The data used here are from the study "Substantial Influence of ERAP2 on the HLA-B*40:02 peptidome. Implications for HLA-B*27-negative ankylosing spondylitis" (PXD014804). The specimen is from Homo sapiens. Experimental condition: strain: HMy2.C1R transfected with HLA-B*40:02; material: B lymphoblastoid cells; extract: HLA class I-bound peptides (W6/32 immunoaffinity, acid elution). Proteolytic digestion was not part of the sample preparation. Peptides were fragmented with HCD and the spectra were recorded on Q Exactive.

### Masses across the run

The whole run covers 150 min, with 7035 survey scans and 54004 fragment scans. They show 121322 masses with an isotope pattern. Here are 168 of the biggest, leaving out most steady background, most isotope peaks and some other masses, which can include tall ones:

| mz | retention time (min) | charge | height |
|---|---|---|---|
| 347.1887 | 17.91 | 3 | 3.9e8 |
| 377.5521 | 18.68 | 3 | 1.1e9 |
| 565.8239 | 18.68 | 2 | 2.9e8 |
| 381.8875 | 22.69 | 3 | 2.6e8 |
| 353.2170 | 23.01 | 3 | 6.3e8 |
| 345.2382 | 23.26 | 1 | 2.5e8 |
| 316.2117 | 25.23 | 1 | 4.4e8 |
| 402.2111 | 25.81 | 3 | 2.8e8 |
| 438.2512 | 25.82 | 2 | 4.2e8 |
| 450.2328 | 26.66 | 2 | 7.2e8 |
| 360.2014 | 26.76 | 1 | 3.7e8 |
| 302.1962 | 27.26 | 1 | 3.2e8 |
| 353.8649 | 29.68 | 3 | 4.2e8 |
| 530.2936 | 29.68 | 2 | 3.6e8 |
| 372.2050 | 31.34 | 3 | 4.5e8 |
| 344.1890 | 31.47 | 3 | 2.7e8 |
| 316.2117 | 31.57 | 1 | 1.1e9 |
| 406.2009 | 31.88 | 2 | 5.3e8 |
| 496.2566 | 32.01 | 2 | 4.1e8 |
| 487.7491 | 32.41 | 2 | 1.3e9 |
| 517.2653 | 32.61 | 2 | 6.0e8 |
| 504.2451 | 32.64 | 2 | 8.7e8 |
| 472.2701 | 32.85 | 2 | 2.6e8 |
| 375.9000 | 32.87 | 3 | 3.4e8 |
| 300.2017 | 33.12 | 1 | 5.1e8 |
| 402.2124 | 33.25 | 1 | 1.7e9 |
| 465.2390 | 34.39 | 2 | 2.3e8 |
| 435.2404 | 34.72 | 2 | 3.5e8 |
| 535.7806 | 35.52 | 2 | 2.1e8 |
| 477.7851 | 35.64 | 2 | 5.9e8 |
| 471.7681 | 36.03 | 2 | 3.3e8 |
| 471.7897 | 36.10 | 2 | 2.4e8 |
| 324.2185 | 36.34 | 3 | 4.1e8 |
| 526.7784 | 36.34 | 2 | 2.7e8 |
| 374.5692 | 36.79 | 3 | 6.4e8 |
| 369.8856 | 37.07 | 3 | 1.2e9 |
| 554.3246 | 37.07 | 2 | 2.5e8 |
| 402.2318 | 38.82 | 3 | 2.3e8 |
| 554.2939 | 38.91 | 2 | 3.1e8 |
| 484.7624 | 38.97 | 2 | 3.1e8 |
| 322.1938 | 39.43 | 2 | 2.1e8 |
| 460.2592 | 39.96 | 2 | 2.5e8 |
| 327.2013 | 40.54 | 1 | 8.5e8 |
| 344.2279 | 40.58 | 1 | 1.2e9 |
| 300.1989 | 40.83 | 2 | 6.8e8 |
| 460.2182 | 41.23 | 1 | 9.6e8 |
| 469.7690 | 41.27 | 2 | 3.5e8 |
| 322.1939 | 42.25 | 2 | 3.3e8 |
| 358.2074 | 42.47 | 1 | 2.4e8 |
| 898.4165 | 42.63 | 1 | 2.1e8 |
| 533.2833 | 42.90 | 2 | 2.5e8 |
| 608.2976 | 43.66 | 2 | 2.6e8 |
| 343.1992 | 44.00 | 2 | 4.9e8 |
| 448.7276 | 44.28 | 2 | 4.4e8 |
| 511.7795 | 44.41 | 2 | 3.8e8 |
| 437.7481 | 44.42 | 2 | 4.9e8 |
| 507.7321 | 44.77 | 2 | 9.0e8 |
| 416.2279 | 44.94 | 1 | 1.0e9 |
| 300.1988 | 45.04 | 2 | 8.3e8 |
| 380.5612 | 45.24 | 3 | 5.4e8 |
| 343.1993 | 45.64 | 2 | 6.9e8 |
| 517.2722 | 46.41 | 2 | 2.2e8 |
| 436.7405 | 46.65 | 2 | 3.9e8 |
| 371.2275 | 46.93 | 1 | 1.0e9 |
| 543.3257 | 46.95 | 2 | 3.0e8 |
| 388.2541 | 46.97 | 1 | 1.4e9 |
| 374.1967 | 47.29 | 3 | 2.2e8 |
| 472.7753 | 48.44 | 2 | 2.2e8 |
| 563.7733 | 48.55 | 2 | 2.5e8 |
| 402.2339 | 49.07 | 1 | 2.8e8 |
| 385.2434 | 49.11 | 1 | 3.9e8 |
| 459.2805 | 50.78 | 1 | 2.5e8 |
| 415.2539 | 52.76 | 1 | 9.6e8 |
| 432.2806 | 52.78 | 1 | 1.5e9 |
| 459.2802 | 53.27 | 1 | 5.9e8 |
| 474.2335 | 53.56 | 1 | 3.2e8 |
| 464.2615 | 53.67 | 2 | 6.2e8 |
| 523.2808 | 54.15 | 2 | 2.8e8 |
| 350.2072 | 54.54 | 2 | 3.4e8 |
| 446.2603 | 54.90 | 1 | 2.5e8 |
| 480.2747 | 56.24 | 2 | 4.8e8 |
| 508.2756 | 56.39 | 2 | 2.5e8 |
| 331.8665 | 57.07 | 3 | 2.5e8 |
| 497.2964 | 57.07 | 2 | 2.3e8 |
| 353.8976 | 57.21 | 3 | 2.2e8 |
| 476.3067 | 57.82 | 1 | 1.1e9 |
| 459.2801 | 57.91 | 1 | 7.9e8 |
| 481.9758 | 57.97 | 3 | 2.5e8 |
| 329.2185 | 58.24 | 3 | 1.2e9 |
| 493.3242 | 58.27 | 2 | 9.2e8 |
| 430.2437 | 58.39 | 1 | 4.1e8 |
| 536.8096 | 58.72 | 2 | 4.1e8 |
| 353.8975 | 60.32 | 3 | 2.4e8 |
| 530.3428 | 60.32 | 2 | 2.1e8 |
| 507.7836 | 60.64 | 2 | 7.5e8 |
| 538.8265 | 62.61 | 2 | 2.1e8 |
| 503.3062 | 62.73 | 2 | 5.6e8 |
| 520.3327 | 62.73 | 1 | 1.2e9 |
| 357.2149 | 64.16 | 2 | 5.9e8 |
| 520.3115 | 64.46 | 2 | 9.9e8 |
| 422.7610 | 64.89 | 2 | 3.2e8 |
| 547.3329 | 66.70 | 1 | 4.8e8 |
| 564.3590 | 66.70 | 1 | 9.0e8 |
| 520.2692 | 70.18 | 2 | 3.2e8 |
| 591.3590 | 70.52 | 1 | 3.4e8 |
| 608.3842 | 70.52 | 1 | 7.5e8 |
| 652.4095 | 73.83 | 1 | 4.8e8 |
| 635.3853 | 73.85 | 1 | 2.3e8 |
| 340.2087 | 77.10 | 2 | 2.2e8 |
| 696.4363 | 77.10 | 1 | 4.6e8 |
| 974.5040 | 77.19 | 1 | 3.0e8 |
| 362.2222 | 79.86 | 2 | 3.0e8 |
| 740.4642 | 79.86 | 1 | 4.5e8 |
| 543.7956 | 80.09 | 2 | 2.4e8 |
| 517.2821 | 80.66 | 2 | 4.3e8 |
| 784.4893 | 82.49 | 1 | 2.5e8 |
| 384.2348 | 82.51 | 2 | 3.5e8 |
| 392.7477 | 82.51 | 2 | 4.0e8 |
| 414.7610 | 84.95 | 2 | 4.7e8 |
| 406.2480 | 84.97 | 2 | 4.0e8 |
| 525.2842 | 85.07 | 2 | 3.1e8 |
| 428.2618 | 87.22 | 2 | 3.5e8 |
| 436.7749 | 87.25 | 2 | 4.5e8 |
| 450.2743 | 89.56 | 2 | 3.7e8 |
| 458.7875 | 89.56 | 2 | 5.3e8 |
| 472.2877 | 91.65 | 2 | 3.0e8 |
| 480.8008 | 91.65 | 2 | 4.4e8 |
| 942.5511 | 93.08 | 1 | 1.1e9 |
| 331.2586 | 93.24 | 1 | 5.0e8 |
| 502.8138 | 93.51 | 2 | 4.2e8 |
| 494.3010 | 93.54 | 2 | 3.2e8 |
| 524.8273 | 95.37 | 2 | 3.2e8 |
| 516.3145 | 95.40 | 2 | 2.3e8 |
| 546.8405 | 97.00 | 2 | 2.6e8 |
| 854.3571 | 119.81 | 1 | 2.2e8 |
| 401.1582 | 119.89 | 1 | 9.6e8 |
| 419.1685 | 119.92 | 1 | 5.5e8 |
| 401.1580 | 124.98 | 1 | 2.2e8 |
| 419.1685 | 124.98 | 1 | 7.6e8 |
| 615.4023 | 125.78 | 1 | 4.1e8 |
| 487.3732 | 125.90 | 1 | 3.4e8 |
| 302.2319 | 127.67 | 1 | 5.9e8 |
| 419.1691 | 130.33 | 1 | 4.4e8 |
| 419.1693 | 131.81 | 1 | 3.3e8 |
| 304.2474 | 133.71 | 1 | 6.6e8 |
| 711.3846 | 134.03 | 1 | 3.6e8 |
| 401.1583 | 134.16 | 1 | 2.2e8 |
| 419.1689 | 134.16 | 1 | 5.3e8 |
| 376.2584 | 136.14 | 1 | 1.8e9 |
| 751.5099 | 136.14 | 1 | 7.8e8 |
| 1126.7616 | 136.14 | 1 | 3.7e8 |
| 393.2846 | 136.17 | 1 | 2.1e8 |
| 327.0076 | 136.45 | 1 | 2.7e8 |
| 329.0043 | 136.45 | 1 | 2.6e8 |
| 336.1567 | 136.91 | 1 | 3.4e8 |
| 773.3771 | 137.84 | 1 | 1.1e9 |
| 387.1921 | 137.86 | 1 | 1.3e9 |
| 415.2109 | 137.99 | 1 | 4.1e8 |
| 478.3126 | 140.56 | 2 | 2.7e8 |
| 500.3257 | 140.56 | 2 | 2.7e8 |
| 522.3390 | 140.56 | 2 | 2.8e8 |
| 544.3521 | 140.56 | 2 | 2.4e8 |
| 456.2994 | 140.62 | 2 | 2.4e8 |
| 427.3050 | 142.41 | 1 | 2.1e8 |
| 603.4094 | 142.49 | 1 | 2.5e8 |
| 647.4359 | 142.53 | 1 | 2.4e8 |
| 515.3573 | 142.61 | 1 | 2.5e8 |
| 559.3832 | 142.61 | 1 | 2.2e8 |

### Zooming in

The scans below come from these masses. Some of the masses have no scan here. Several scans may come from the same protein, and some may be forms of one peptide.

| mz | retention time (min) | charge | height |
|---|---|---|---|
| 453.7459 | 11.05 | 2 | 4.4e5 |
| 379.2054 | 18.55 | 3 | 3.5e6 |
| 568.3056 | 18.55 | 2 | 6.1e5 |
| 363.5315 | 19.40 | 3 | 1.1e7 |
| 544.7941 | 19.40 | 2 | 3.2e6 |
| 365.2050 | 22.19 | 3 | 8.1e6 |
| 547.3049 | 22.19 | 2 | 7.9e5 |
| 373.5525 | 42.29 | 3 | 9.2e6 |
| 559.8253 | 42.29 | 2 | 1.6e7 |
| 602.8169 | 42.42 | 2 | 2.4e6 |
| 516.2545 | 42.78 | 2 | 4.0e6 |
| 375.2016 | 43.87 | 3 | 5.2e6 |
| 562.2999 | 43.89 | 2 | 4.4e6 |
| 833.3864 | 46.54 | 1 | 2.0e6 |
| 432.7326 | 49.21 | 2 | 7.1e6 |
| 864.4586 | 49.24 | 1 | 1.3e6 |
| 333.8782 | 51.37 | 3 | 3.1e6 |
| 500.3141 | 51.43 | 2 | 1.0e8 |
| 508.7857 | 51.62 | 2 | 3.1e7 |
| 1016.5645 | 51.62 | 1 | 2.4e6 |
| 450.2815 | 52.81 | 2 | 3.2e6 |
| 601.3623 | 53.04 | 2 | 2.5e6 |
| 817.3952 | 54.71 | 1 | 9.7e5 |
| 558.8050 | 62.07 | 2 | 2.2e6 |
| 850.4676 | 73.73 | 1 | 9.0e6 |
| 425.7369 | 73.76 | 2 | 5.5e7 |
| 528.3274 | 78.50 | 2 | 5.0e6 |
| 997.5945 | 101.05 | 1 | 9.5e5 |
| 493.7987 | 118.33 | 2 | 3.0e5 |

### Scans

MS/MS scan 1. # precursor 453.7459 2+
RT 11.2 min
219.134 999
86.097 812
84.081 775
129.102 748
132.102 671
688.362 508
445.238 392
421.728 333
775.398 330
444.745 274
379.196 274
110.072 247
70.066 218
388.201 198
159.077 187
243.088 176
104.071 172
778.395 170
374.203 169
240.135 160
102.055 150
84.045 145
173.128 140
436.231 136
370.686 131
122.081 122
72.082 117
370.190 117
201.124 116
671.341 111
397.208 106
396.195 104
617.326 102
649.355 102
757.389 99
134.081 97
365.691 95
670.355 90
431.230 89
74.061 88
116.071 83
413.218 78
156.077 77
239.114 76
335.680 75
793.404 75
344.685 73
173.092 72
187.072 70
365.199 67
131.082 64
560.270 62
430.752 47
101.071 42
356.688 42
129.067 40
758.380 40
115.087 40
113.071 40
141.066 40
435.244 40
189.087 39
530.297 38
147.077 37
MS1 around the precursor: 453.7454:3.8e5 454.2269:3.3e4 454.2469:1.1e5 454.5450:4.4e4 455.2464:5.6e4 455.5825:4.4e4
Possible peptides:
1. KEKGSSASL	0.90
Peak labels: 132.102 [y1 +L], 219.134 [y2 +S], 649.355 [y7], 778.395 [y8 +E], 530.297 [b5], 617.326 [b6 +S], 688.362 [b7 +A], 344.685 [b7++], 775.398 [b8 +S], 388.201 [b8++], 201.124 [y2-H2O], 240.135 [b2-H2O], 670.355 [b7-H2O], 671.341 [b7-NH3], 335.680 [b7-H2O++], 757.389 [b8-H2O], 379.196 [b8-H2O++], 444.745 [precursor-H2O++], 445.238 [precursor-NH3++], 131.082 [internal-SA-CO], 141.066 [internal-SA-H2O], 159.077 [internal-SA], 84.045 [imm. E-H2O], 84.081 [imm. K-NH3], 86.097 [imm. L/I], 102.055 [imm. E]

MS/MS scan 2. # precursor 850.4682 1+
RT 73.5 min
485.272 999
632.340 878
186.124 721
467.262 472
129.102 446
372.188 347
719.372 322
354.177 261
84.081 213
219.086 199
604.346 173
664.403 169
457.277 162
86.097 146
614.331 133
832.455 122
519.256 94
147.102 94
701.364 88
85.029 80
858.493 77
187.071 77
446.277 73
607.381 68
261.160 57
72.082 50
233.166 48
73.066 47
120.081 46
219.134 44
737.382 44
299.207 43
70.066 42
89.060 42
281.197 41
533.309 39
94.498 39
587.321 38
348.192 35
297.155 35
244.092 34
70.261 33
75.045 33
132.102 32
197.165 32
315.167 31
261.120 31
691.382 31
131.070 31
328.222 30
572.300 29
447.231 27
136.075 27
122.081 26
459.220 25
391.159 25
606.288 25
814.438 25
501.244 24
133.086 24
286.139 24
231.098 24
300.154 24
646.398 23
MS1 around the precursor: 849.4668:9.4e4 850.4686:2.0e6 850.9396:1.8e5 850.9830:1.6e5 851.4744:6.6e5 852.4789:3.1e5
Possible peptides:
1. GEGKLFSL	0.99
Peak labels: 132.102 [y1 +L], 219.134 [y2 +S], 607.381 [y5 +KLF], 664.403 [y6 +G], 187.071 [b2 +GE], 244.092 [b3 +G], 372.188 [b4 +K], 485.272 [b5 +L], 632.340 [b6 +F], 719.372 [b7 +S], 348.192 [y3-H2O], 646.398 [y6-H2O], 354.177 [b4-H2O], 467.262 [b5-H2O], 614.331 [b6-H2O], 701.364 [b7-H2O], 457.277 [a5], 604.346 [a6], 691.382 [a7], 832.455 [precursor-H2O], 186.124 [internal-GK], 233.166 [internal-LF-CO], 261.160 [internal-LF], 297.155 [internal-EGK-H2O], 299.207 [internal-GKL], 315.167 [internal-EGK], 446.277 [internal-GKLF], 84.081 [imm. K-NH3], 86.097 [imm. L/I], 120.081 [imm. F]

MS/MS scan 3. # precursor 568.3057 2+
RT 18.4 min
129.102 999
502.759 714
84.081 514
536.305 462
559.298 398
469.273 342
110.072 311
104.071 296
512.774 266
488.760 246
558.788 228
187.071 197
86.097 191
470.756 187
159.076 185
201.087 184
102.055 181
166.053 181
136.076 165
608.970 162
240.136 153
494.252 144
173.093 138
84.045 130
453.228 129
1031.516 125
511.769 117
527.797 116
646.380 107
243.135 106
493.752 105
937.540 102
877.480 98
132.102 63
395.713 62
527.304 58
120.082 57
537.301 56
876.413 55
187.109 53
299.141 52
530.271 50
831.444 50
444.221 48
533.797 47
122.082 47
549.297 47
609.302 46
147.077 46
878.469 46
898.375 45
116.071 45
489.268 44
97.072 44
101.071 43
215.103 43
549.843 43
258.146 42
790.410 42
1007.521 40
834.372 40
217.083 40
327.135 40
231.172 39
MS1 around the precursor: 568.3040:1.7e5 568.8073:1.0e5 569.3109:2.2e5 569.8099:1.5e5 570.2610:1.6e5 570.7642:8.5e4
Possible peptides:
1. KEM[+15.9949]KEKDVL	0.95
Peak labels: 132.102 [y1 +L], 231.172 [y2 +V], 878.469 [y7], 1007.521 [y8 +E], 258.146 [b2 +KE], 790.410 [b6], 395.713 [b6++], 453.228 [b7++ +D], 502.759 [b8++ +V], 240.136 [b2-H2O], 444.221 [b7-H2O++], 493.752 [b8-H2O++], 494.252 [b8-NH3++], 536.305 [precursor-CH4SO++], 559.298 [precursor-H2O++], 84.045 [imm. E-H2O], 84.081 [imm. K-NH3], 86.097 [imm. L/I], 102.055 [imm. E]

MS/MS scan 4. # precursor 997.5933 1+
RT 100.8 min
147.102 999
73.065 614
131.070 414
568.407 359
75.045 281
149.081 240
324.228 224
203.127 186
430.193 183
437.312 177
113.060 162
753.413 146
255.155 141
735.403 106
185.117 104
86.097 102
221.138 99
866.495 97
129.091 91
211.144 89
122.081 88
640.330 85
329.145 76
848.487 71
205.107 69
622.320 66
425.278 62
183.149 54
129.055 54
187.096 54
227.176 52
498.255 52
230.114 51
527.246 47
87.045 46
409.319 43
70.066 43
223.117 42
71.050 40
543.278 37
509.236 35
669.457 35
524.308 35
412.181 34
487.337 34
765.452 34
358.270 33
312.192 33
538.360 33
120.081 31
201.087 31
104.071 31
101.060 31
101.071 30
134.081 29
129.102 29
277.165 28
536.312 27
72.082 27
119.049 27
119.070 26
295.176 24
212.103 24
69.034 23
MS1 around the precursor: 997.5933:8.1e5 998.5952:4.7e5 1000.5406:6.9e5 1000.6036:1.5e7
Possible peptides:
1. AEQTPILLL	0.99
Peak labels: 358.270 [y3 +LLL], 568.407 [y5 +PI], 669.457 [y6 +T], 201.087 [b2 +AE], 329.145 [b3 +Q], 430.193 [b4 +T], 527.246 [b5 +P], 640.330 [b6 +I], 753.413 [b7 +L], 866.495 [b8 +L], 227.176 [y2-H2O], 412.181 [b4-H2O], 509.236 [b5-H2O], 622.320 [b6-H2O], 735.403 [b7-H2O], 848.487 [b8-H2O], 312.192 [internal-TPI], 324.228 [internal-PIL], 425.278 [internal-TPIL], 437.312 [internal-PILL], 70.066 [imm. P], 86.097 [imm. L/I], 101.071 [imm. Q]

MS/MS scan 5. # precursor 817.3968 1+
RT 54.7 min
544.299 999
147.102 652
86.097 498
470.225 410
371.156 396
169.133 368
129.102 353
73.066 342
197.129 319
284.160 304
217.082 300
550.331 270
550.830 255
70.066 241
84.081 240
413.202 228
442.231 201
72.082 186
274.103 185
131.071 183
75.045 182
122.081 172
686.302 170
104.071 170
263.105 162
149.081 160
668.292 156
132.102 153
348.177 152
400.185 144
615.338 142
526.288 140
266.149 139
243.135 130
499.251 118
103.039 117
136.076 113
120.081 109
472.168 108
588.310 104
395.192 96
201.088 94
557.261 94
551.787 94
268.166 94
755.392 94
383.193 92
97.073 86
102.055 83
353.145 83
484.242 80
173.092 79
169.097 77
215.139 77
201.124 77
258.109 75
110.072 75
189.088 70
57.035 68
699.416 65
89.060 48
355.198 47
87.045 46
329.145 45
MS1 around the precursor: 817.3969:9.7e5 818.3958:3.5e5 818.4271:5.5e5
Possible peptides:
1. SDAPVSEL	0.99
Peak labels: 132.102 [y1 +L], 348.177 [y3 +SE], 544.299 [y5 +PV], 615.338 [y6 +A], 274.103 [b3 +SDA], 371.156 [b4 +P], 470.225 [b5 +V], 557.261 [b6 +S], 686.302 [b7 +E], 243.135 [y2-H2O], 526.288 [y5-H2O], 353.145 [b4-H2O], 668.292 [b7-H2O], 442.231 [a5], 266.149 [internal-PVS-H2O], 268.166 [internal-APV], 284.160 [internal-PVS], 355.198 [internal-APVS], 383.193 [internal-DAPV], 413.202 [internal-PVSE], 70.066 [imm. P], 72.082 [imm. V], 86.097 [imm. L/I], 102.055 [imm. E]

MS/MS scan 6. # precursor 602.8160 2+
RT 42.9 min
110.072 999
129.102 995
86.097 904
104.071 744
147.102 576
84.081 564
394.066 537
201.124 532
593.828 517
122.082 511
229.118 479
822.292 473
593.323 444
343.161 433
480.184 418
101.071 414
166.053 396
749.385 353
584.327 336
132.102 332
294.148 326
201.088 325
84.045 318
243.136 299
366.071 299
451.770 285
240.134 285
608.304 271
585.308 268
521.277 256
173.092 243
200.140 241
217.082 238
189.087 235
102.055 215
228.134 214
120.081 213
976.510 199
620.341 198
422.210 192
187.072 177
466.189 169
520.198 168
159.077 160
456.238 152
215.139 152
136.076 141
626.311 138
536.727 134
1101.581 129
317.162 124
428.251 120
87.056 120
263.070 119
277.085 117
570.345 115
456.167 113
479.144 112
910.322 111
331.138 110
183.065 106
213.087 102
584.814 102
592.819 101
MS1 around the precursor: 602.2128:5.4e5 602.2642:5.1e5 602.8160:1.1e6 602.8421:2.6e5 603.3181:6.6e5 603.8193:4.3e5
Possible peptides:
1. VENIEVVQKM[+15.9949]	0.99
Peak labels: 166.053 [y1 +M[+15.9949]], 294.148 [y2 +K], 422.210 [y3 +Q], 521.277 [y4 +V], 620.341 [y5 +V], 749.385 [y6 +E], 976.510 [y8 +NI], 229.118 [b2 +VE], 343.161 [b3 +N], 201.124 [a2], 84.045 [imm. E-H2O], 84.081 [imm. K-NH3], 86.097 [imm. L/I], 87.056 [imm. N], 101.071 [imm. Q], 102.055 [imm. E]

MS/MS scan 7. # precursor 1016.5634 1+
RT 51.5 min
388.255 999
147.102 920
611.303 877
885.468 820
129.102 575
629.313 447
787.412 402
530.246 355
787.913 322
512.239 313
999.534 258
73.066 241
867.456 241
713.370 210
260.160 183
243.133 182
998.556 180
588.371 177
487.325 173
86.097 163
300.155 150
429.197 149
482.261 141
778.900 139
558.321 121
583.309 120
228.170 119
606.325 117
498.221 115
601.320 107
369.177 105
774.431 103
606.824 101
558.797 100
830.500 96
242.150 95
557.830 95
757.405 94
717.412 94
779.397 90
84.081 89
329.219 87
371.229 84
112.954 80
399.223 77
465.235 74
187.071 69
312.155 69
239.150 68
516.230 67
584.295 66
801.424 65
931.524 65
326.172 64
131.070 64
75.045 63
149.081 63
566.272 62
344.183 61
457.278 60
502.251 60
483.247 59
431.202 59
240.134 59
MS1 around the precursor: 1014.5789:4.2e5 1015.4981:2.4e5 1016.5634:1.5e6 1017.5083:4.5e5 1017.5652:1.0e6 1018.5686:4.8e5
Possible peptides:
1. GEIETVKQL	0.99
Peak labels: 260.160 [y2 +QL], 388.255 [y3 +K], 487.325 [y4 +V], 588.371 [y5 +T], 717.412 [y6 +E], 830.500 [y7 +I], 187.071 [b2 +GE], 300.155 [b3 +I], 429.197 [b4 +E], 530.246 [b5 +T], 629.313 [b6 +V], 757.405 [b7 +K], 885.468 [b8 +Q], 242.150 [y2-H2O], 512.239 [b5-H2O], 611.303 [b6-H2O], 867.456 [b8-H2O], 502.251 [a5], 601.320 [a6], 998.556 [precursor-H2O], 999.534 [precursor-NH3], 228.170 [internal-VK], 243.133 [internal-EI], 326.172 [internal-IET-H2O], 329.219 [internal-TVK], 344.183 [internal-IET], 457.278 [internal-TVKQ], 84.081 [imm. K-NH3], 86.097 [imm. L/I]

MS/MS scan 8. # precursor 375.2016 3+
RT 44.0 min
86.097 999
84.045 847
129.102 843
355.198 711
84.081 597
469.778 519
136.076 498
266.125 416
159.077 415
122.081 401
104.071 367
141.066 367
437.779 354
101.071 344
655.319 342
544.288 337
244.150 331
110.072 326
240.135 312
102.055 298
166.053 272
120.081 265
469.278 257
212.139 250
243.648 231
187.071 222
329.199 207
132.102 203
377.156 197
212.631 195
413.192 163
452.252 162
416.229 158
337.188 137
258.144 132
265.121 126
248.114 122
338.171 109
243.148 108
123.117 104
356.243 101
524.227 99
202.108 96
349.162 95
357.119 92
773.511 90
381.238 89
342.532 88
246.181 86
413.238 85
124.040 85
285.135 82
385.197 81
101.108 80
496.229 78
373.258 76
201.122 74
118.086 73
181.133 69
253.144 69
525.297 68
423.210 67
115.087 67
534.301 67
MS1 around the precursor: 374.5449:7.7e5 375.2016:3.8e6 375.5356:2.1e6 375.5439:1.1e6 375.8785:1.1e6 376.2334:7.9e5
Possible peptides:
1. KEPPQGAHFL	0.99
Peak labels: 132.102 [y1 +L], 416.229 [y3 +HF], 544.288 [y5 +GA], 258.144 [b2 +KE], 355.198 [b3 +P], 452.252 [b4 +P], 655.319 [y6-NH3], 240.135 [b2-H2O], 337.188 [b3-H2O], 338.171 [b3-NH3], 101.108 [a1], 266.125 [internal-GAH], 413.192 [internal-GAHF], 84.045 [imm. E-H2O], 84.081 [imm. K-NH3], 86.097 [imm. L/I], 101.071 [imm. Q], 102.055 [imm. E], 110.072 [imm. H], 120.081 [imm. F]

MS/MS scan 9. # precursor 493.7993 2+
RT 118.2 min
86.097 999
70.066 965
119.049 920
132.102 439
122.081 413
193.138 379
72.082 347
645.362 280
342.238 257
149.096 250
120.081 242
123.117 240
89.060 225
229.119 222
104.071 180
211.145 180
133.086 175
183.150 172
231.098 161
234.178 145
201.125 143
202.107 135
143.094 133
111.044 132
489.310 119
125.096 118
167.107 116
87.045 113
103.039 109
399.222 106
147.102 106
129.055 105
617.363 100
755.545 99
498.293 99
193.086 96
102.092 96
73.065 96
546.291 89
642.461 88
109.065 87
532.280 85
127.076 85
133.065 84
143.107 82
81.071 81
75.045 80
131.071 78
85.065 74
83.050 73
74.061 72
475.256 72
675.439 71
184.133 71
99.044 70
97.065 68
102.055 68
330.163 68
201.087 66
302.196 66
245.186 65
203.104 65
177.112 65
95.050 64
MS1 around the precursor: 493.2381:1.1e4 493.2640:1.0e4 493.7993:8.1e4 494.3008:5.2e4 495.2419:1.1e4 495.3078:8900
Possible peptides:
1. VEIGVFPLI	0.98
Peak labels: 132.102 [y1 +I], 245.186 [y2 +L], 342.238 [y3 +P], 489.310 [y4 +F], 229.119 [b2 +VE], 399.222 [b4 +IG], 498.293 [b5 +V], 645.362 [b6 +F], 201.125 [a2], 617.363 [a6], 70.066 [imm. P], 72.082 [imm. V], 86.097 [imm. L/I], 102.055 [imm. E], 120.081 [imm. F]

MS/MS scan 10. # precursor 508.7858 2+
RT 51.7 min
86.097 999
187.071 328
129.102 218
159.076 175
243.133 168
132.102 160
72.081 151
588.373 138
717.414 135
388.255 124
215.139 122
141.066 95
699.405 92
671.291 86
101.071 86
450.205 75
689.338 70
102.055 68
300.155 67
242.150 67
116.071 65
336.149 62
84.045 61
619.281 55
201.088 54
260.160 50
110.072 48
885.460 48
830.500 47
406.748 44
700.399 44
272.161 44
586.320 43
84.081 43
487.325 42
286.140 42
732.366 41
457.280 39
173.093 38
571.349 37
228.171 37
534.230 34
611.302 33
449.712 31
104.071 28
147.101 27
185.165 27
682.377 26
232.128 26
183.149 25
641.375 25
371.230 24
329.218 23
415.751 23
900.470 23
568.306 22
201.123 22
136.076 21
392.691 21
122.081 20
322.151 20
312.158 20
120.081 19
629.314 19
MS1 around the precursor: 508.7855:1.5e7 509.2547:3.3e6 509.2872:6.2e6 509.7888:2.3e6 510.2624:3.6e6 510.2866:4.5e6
Same neutral mass as scan 7, in a different charge state and at about the same time. Shared peaks include that scan's b6, b8, y2, y3, y4, y5, y6 and y7.
Possible peptides:
1. GEIETVKQL	0.99
Peak labels: 132.102 [y1 +L], 260.160 [y2 +Q], 388.255 [y3 +K], 487.325 [y4 +V], 588.373 [y5 +T], 717.414 [y6 +E], 830.500 [y7 +I], 415.751 [y7++], 187.071 [b2 +GE], 300.155 [b3 +I], 629.314 [b6 +ETV], 885.460 [b8 +KQ], 242.150 [y2-H2O], 243.133 [y2-NH3], 371.230 [y3-NH3], 571.349 [y5-NH3], 699.405 [y6-H2O], 406.748 [y7-H2O++], 611.302 [b6-H2O], 159.076 [a2], 272.161 [a3], 201.123 [internal-TV], 228.171 [internal-VK], 329.218 [internal-TVK], 457.280 [internal-TVKQ], 72.081 [imm. V], 84.045 [imm. E-H2O], 84.081 [imm. K-NH3], 86.097 [imm. L/I], 101.071 [imm. Q], 102.055 [imm. E]

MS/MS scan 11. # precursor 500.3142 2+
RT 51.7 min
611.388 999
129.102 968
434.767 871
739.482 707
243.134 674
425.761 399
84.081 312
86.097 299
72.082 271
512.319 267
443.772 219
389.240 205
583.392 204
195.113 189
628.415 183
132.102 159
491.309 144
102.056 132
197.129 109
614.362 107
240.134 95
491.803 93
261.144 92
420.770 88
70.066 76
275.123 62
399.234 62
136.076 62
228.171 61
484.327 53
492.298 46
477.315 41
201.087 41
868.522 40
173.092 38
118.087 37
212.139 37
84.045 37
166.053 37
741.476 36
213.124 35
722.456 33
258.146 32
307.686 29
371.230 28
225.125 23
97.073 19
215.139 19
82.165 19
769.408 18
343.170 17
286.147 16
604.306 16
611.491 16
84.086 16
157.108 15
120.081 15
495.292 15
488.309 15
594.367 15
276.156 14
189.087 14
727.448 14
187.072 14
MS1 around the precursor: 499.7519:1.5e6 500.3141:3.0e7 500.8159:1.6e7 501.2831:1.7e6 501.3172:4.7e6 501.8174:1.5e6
Possible peptides:
1. REILVKEL	0.99
Peak labels: 132.102 [y1 +L], 261.144 [y2 +E], 389.240 [y3 +K], 488.309 [y4 +V], 399.234 [b3 +REI], 512.319 [b4 +L], 611.388 [b5 +V], 739.482 [b6 +K], 868.522 [b7 +E], 434.767 [b7++], 243.134 [y2-H2O], 371.230 [y3-H2O], 495.292 [b4-NH3], 594.367 [b5-NH3], 722.456 [b6-NH3], 425.761 [b7-H2O++], 484.327 [a4], 583.392 [a5], 491.309 [precursor-H2O++], 491.803 [precursor-NH3++], 228.171 [internal-VK], 240.134 [internal-KE-H2O], 258.146 [internal-KE], 72.082 [imm. V], 84.045 [imm. E-H2O], 84.081 [imm. K-NH3], 86.097 [imm. L/I], 102.056 [imm. E]

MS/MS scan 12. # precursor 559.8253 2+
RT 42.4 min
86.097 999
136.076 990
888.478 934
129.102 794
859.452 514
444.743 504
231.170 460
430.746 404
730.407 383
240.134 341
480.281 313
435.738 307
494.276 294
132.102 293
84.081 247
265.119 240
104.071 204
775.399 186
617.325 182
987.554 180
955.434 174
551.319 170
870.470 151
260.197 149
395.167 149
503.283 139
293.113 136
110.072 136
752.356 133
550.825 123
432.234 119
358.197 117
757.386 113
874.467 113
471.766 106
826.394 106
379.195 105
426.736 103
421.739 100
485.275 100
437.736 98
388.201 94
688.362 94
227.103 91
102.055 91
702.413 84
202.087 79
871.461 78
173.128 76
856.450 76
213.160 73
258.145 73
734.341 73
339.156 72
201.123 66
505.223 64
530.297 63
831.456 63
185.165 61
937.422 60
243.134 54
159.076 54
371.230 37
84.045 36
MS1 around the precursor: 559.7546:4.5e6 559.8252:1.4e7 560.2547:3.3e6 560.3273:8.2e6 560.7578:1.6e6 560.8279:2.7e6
Compared with scan 1, this peptide measures about 212.16 Da heavier. Shared peaks include that scan's b5, b6, b7, b8, b8++ and y1.
Possible peptides:
1. KEKGSSASLVL	0.99
Peak labels: 132.102 [y1 +L], 231.170 [y2 +V], 258.145 [b2 +KE], 530.297 [b5 +KGS], 617.325 [b6 +S], 688.362 [b7 +A], 775.399 [b8 +S], 388.201 [b8++], 888.478 [b9 +L], 444.743 [b9++], 987.554 [b10 +V], 494.276 [b10++], 213.160 [y2-H2O], 240.134 [b2-H2O], 757.386 [b8-H2O], 379.195 [b8-H2O++], 870.470 [b9-H2O], 435.738 [b9-H2O++], 485.275 [b10-H2O++], 550.825 [precursor-H2O++], 159.076 [internal-SA], 173.128 [internal-SL-CO], 201.123 [internal-SL], 371.230 [internal-ASLV], 84.045 [imm. E-H2O], 84.081 [imm. K-NH3], 86.097 [imm. L/I], 102.055 [imm. E]

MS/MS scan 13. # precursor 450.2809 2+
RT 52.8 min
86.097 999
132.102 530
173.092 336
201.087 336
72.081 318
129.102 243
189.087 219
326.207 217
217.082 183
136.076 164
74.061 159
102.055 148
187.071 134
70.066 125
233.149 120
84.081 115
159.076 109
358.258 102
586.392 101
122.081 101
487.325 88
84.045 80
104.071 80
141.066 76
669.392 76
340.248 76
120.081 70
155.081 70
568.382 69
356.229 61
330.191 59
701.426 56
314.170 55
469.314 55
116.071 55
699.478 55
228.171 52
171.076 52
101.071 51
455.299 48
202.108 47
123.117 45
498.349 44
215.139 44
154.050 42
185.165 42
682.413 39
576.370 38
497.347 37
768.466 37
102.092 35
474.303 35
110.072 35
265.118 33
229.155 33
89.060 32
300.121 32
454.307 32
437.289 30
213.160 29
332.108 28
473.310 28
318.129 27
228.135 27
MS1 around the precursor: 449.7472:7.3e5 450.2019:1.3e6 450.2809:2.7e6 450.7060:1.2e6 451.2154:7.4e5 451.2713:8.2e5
Possible peptides:
1. AEIVKQVI	0.99
Peak labels: 132.102 [y1 +I], 487.325 [y4 +KQV], 586.392 [y5 +V], 699.478 [y6 +I], 201.087 [b2 +AE], 314.170 [b3 +I], 669.392 [b6 +VKQ], 768.466 [b7 +V], 213.160 [y2-H2O], 469.314 [y4-H2O], 173.092 [a2], 228.135 [internal-QV], 228.171 [internal-VK], 356.229 [internal-VKQ], 455.299 [internal-VKQV], 72.081 [imm. V], 84.045 [imm. E-H2O], 84.081 [imm. K-NH3], 86.097 [imm. L/I], 101.071 [imm. Q], 102.055 [imm. E]

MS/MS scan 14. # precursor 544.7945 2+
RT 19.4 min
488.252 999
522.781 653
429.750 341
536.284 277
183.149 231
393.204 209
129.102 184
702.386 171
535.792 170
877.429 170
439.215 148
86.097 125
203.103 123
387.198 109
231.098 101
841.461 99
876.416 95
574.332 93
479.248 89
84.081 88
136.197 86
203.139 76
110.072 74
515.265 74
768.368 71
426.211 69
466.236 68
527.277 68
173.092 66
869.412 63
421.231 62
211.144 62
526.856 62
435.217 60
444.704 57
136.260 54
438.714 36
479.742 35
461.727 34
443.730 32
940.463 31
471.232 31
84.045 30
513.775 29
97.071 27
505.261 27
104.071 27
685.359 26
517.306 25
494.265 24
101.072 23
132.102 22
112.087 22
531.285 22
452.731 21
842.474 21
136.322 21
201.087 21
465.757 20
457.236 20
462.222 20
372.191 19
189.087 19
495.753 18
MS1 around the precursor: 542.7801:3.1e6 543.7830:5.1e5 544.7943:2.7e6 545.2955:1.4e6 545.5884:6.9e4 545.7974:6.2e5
Possible peptides:
1. TERQGGRTAL	0.99
Peak labels: 132.102 [y1 +L], 203.139 [y2 +A], 517.306 [y5 +GRT], 574.332 [y6 +G], 702.386 [y7 +Q], 429.750 [y8++ +R], 494.265 [y9++ +E], 231.098 [b2 +TE], 387.198 [b3 +R], 515.265 [b4 +Q], 393.204 [b7++ +GGR], 443.730 [b8++ +T], 479.248 [b9++ +A], 685.359 [y7-NH3], 841.461 [y8-NH3], 421.231 [y8-NH3++], 768.368 [b7-NH3], 869.412 [b8-NH3], 435.217 [b8-NH3++], 940.463 [b9-NH3], 203.103 [a2], 535.792 [precursor-H2O++], 536.284 [precursor-NH3++], 471.232 [internal-ERQG], 84.045 [imm. E-H2O], 86.097 [imm. L/I], 101.072 [imm. Q], 112.087 [imm. R-NH3]

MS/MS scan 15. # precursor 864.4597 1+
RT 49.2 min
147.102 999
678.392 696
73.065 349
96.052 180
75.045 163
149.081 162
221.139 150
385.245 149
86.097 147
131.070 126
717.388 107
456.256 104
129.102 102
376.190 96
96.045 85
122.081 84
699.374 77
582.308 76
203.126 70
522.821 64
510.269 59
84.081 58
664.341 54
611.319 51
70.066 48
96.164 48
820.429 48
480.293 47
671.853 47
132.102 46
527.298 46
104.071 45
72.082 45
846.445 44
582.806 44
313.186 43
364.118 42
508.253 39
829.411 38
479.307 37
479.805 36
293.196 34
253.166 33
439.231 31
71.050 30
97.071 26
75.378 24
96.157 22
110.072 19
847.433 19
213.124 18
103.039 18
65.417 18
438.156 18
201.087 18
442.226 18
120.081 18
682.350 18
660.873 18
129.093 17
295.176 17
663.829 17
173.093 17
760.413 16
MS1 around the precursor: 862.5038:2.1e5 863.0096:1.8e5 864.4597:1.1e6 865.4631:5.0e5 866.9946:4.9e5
Possible peptides:
1. GEIRATAF	0.98
Peak labels: 678.392 [y6], 456.256 [b4], 527.298 [b5 +A], 699.374 [b7 +TA], 439.231 [b4-NH3], 510.269 [b5-NH3], 611.319 [b6-NH3], 682.350 [b7-NH3], 846.445 [precursor-H2O], 847.433 [precursor-NH3], 86.097 [imm. L/I], 120.081 [imm. F]

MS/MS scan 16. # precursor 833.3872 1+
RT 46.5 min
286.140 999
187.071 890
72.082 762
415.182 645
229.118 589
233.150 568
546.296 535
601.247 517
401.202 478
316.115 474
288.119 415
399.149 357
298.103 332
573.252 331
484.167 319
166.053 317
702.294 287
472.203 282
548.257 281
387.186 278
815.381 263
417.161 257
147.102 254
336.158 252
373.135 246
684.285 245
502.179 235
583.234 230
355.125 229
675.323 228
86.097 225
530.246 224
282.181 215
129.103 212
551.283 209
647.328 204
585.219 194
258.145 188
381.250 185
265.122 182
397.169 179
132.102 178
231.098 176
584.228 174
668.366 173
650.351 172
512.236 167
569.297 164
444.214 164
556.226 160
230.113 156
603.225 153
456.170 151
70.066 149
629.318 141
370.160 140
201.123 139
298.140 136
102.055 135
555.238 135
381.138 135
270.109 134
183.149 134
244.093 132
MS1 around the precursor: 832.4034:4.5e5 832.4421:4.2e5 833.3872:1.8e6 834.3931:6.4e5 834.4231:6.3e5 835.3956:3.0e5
Possible peptides:
1. GEVEGETL	0.99
Peak labels: 132.102 [y1 +L], 233.150 [y2 +T], 548.257 [y5 +EGE], 647.328 [y6 +V], 187.071 [b2 +GE], 286.140 [b3 +V], 415.182 [b4 +E], 472.203 [b5 +G], 601.247 [b6 +E], 702.294 [b7 +T], 401.202 [y4-H2O], 530.246 [y5-H2O], 629.318 [y6-H2O], 397.169 [b4-H2O], 583.234 [b6-H2O], 684.285 [b7-H2O], 258.145 [a3], 387.186 [a4], 573.252 [a6], 815.381 [precursor-H2O], 201.123 [internal-EV-CO], 229.118 [internal-EV], 231.098 [internal-ET], 270.109 [internal-GET-H2O], 288.119 [internal-GET], 298.103 [internal-EGE-H2O], 316.115 [internal-EGE], 417.161 [internal-EGET], 72.082 [imm. V], 86.097 [imm. L/I], 102.055 [imm. E]

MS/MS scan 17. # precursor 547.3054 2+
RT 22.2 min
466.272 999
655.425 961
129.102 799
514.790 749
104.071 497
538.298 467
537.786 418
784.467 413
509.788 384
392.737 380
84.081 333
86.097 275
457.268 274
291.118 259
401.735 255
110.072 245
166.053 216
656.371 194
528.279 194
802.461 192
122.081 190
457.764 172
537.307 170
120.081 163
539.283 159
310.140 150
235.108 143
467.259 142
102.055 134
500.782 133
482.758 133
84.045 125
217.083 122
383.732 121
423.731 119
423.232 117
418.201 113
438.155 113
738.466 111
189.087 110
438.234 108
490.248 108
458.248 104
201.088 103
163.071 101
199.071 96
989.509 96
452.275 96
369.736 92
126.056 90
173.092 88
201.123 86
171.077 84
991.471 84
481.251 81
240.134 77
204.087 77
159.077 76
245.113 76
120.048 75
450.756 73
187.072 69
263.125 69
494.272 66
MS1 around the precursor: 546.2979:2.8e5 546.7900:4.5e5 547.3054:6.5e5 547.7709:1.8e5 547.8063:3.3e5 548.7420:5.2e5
Possible peptides:
1. RELEKKFSG	0.98
Peak labels: 163.071 [y2 +SG], 310.140 [y3 +F], 438.234 [y4 +K], 528.279 [b4], 656.371 [b5 +K], 784.467 [b6 +K], 392.737 [b6++], 466.272 [b7++ +F], 509.788 [b8++ +S], 383.732 [b6-H2O++], 457.268 [b7-H2O++], 457.764 [b7-NH3++], 500.782 [b8-H2O++], 538.298 [precursor-H2O++], 84.045 [imm. E-H2O], 84.081 [imm. K-NH3], 86.097 [imm. L/I], 102.055 [imm. E], 120.081 [imm. F]

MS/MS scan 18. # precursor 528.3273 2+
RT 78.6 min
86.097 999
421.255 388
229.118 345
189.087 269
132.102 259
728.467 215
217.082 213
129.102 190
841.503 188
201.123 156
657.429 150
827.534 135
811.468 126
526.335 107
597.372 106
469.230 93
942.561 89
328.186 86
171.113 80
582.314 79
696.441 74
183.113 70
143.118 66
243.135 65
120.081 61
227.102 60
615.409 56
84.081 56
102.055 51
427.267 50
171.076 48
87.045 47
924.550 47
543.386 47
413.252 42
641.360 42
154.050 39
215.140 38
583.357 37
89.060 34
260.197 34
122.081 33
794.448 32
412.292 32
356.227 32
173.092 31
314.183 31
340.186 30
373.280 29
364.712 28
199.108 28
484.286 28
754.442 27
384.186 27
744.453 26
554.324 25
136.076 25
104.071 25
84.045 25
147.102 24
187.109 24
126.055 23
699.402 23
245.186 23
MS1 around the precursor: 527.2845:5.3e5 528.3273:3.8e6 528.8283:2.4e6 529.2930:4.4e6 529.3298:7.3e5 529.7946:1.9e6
Possible peptides:
1. LDVANKIGII	0.99
Peak labels: 132.102 [y1 +I], 245.186 [y2 +I], 543.386 [y5 +KIG], 657.429 [y6 +N], 728.467 [y7 +A], 827.534 [y8 +V], 942.561 [y9 +D], 229.118 [b2 +LD], 328.186 [b3 +V], 641.360 [b6 +ANK], 754.442 [b7 +I], 811.468 [b8 +G], 924.550 [b9 +I], 356.227 [y7-NH3++], 201.123 [a2], 143.118 [internal-VA-CO], 171.113 [internal-VA], 314.183 [internal-ANK], 412.292 [internal-KIGI], 413.252 [internal-VANK], 427.267 [internal-ANKI], 84.081 [imm. K-NH3], 86.097 [imm. L/I]

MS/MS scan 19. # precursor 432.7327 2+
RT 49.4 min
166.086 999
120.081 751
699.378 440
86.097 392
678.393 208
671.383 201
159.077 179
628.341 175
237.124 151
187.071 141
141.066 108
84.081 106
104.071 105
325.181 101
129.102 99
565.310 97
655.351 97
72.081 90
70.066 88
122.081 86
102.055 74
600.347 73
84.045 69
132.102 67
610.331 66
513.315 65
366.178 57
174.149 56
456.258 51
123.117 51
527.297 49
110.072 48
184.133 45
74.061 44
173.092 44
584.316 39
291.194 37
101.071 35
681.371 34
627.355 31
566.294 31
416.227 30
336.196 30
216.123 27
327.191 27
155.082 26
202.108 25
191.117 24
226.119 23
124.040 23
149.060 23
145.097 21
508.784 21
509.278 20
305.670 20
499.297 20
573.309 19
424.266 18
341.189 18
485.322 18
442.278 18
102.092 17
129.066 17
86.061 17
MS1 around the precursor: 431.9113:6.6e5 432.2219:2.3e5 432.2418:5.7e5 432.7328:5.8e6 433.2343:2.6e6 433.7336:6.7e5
Same neutral mass as scan 15, in a different charge state and at about the same time. Recurring here: that scan's b4, b5, b7 and y6.
Possible peptides:
1. GEIRATAF	0.99
Peak labels: 166.086 [y1 +F], 237.124 [y2 +A], 565.310 [y5 +RAT], 678.393 [y6 +I], 187.071 [b2 +GE], 456.258 [b4 +IR], 527.297 [b5 +A], 628.341 [b6 +T], 699.378 [b7 +A], 509.278 [b5-H2O], 610.331 [b6-H2O], 305.670 [b6-H2O++], 681.371 [b7-H2O], 341.189 [b7-H2O++], 159.077 [a2], 499.297 [a5], 600.347 [a6], 671.383 [a7], 145.097 [internal-AT-CO], 155.082 [internal-AT-H2O], 173.092 [internal-AT], 442.278 [internal-IRAT], 74.061 [imm. T], 84.045 [imm. E-H2O], 86.097 [imm. L/I], 102.055 [imm. E], 120.081 [imm. F]

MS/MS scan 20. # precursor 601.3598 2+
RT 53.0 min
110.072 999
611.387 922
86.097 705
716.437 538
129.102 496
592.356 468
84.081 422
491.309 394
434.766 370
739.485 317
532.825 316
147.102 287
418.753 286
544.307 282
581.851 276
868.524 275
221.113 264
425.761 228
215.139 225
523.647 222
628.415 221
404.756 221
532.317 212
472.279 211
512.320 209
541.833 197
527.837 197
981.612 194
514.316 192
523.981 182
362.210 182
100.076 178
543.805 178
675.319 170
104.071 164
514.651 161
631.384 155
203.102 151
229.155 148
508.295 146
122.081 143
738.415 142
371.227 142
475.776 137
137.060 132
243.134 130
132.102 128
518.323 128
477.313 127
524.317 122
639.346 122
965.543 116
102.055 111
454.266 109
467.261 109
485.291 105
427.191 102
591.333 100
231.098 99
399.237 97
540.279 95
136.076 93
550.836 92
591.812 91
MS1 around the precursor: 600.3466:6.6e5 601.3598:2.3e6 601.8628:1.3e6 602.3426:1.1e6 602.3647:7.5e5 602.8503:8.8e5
Compared with scan 11, this peptide measures about 202.09 Da heavier. Recurring here: scan 11's b3, b4, b5, b6, b7 and b7++. Moved by the same mass: that scan's y3 to 591.333 (y5 here).
Possible peptides:
1. REILVKELTT	0.99
Peak labels: 221.113 [y2 +TT], 591.333 [y5 +KEL], 399.237 [b3 +REI], 512.320 [b4 +L], 611.387 [b5 +V], 739.485 [b6 +K], 868.524 [b7 +E], 434.766 [b7++], 981.612 [b8 +L], 491.309 [b8++], 541.833 [b9++ +T], 102.055 [y1-H2O], 203.102 [y2-H2O], 425.761 [b7-H2O++], 532.825 [b9-H2O++], 592.356 [precursor-H2O++], 371.227 [internal-KEL], 472.279 [internal-KELT], 84.081 [imm. K-NH3], 86.097 [imm. L/I]

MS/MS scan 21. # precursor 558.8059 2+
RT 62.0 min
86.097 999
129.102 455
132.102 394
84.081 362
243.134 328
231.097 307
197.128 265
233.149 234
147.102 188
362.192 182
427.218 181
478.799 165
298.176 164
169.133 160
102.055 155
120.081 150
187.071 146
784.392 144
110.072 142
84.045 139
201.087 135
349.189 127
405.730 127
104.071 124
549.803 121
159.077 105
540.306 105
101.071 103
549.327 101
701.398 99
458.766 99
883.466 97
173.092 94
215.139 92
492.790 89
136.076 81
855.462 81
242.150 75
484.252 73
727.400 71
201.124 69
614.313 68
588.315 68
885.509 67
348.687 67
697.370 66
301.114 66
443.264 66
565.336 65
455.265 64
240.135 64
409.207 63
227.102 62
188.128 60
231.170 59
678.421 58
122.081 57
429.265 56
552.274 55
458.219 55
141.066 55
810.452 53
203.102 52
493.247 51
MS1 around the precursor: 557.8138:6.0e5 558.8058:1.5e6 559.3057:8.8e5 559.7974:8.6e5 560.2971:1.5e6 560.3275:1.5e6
Possible peptides:
1. AETHIKGFTL	0.99
Peak labels: 132.102 [y1 +L], 233.149 [y2 +T], 565.336 [y5 +KGF], 678.421 [y6 +I], 458.766 [y8++ +TH], 201.087 [b2 +AE], 552.274 [b5 +THI], 215.139 [y2-H2O], 484.252 [b9-H2O++], 173.092 [a2], 549.803 [precursor-H2O++], 84.045 [imm. E-H2O], 84.081 [imm. K-NH3], 86.097 [imm. L/I], 102.055 [imm. E], 110.072 [imm. H], 120.081 [imm. F]

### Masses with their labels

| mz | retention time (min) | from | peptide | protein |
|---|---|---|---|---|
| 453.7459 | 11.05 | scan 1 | KEKGSSASL | SLC25A3 |
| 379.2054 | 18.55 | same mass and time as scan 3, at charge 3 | KEM[+15.9949]KEKDVL | LRPPRC |
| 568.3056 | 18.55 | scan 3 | KEM[+15.9949]KEKDVL | LRPPRC |
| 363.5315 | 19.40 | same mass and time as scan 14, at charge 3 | TERQGGRTAL | NFKB2 |
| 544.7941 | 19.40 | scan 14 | TERQGGRTAL | NFKB2 |
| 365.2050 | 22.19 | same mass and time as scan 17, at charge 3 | RELEKKFSG | RPS7 |
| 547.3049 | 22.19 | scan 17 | RELEKKFSG | RPS7 |
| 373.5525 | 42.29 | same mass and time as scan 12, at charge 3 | KEKGSSASLVL | SLC25A3 |
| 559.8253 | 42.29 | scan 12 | KEKGSSASLVL | SLC25A3 |
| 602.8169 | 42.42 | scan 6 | VENIEVVQKM[+15.9949] | LRPPRC |
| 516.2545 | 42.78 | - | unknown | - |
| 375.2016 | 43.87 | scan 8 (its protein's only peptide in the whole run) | KEPPQGAHFL | DHFR (or a close relative) (rests on one peptide) |
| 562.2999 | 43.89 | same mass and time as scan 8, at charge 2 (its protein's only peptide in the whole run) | KEPPQGAHFL | DHFR (or a close relative) (rests on one peptide) |
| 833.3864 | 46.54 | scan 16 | GEVEGETL | KAT14 |
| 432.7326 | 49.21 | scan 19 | GEIRATAF | RPA1 |
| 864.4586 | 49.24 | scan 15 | GEIRATAF | RPA1 |
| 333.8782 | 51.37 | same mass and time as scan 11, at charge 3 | REILVKEL | IRF4 |
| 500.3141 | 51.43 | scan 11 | REILVKEL | IRF4 |
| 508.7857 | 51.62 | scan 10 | GEIETVKQL | LRPPRC |
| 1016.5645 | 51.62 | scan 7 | GEIETVKQL | LRPPRC |
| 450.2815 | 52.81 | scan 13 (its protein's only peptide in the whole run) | AEIVKQVI | MAPKAPK5 (rests on one peptide) |
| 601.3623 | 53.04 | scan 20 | REILVKELTT | IRF4 |
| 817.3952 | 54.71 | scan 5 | SDAPVSEL | MARCHF6 |
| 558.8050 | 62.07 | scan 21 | AETHIKGFTL | LRPPRC |
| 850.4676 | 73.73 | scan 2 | GEGKLFSL | RPA1 |
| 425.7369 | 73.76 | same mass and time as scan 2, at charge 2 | GEGKLFSL | RPA1 |
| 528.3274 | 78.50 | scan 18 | LDVANKIGII | RPL23A |
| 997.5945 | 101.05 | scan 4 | AEQTPILLL | LRPPRC |
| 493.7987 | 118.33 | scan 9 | VEIGVFPLI | MARCHF6 |

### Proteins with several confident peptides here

- Scans 1 and 12: 2 peptides of Solute carrier family 25 member 3 (SLC25A3, Q00325). These scans cover residues 293-303 of its 362 residues.
- Scans 2, 15 and 19: 2 peptides of Replication protein A 70 kDa DNA-binding subunit (RPA1, P27694). These scans cover residues 217-224 and 231-238 of its 616 residues.
- Scans 3, 4, 6, 7, 10 and 21: 5 peptides of Leucine-rich PPR motif-containing protein, mitochondrial (LRPPRC, P42704). These scans cover residues 772-780, 800-808, 1093-1102, 1155-1164 and 1281-1289 of its 1394 residues.
- Scans 5 and 9: 2 peptides of E3 ubiquitin-protein ligase MARCHF6 (MARCHF6, O60337). These scans cover residues 381-389 and 518-525 of its 910 residues.
- Scans 11 and 20: 2 peptides of Interferon regulatory factor 4 (IRF4, Q15306). These scans cover residues 259-268 of its 451 residues.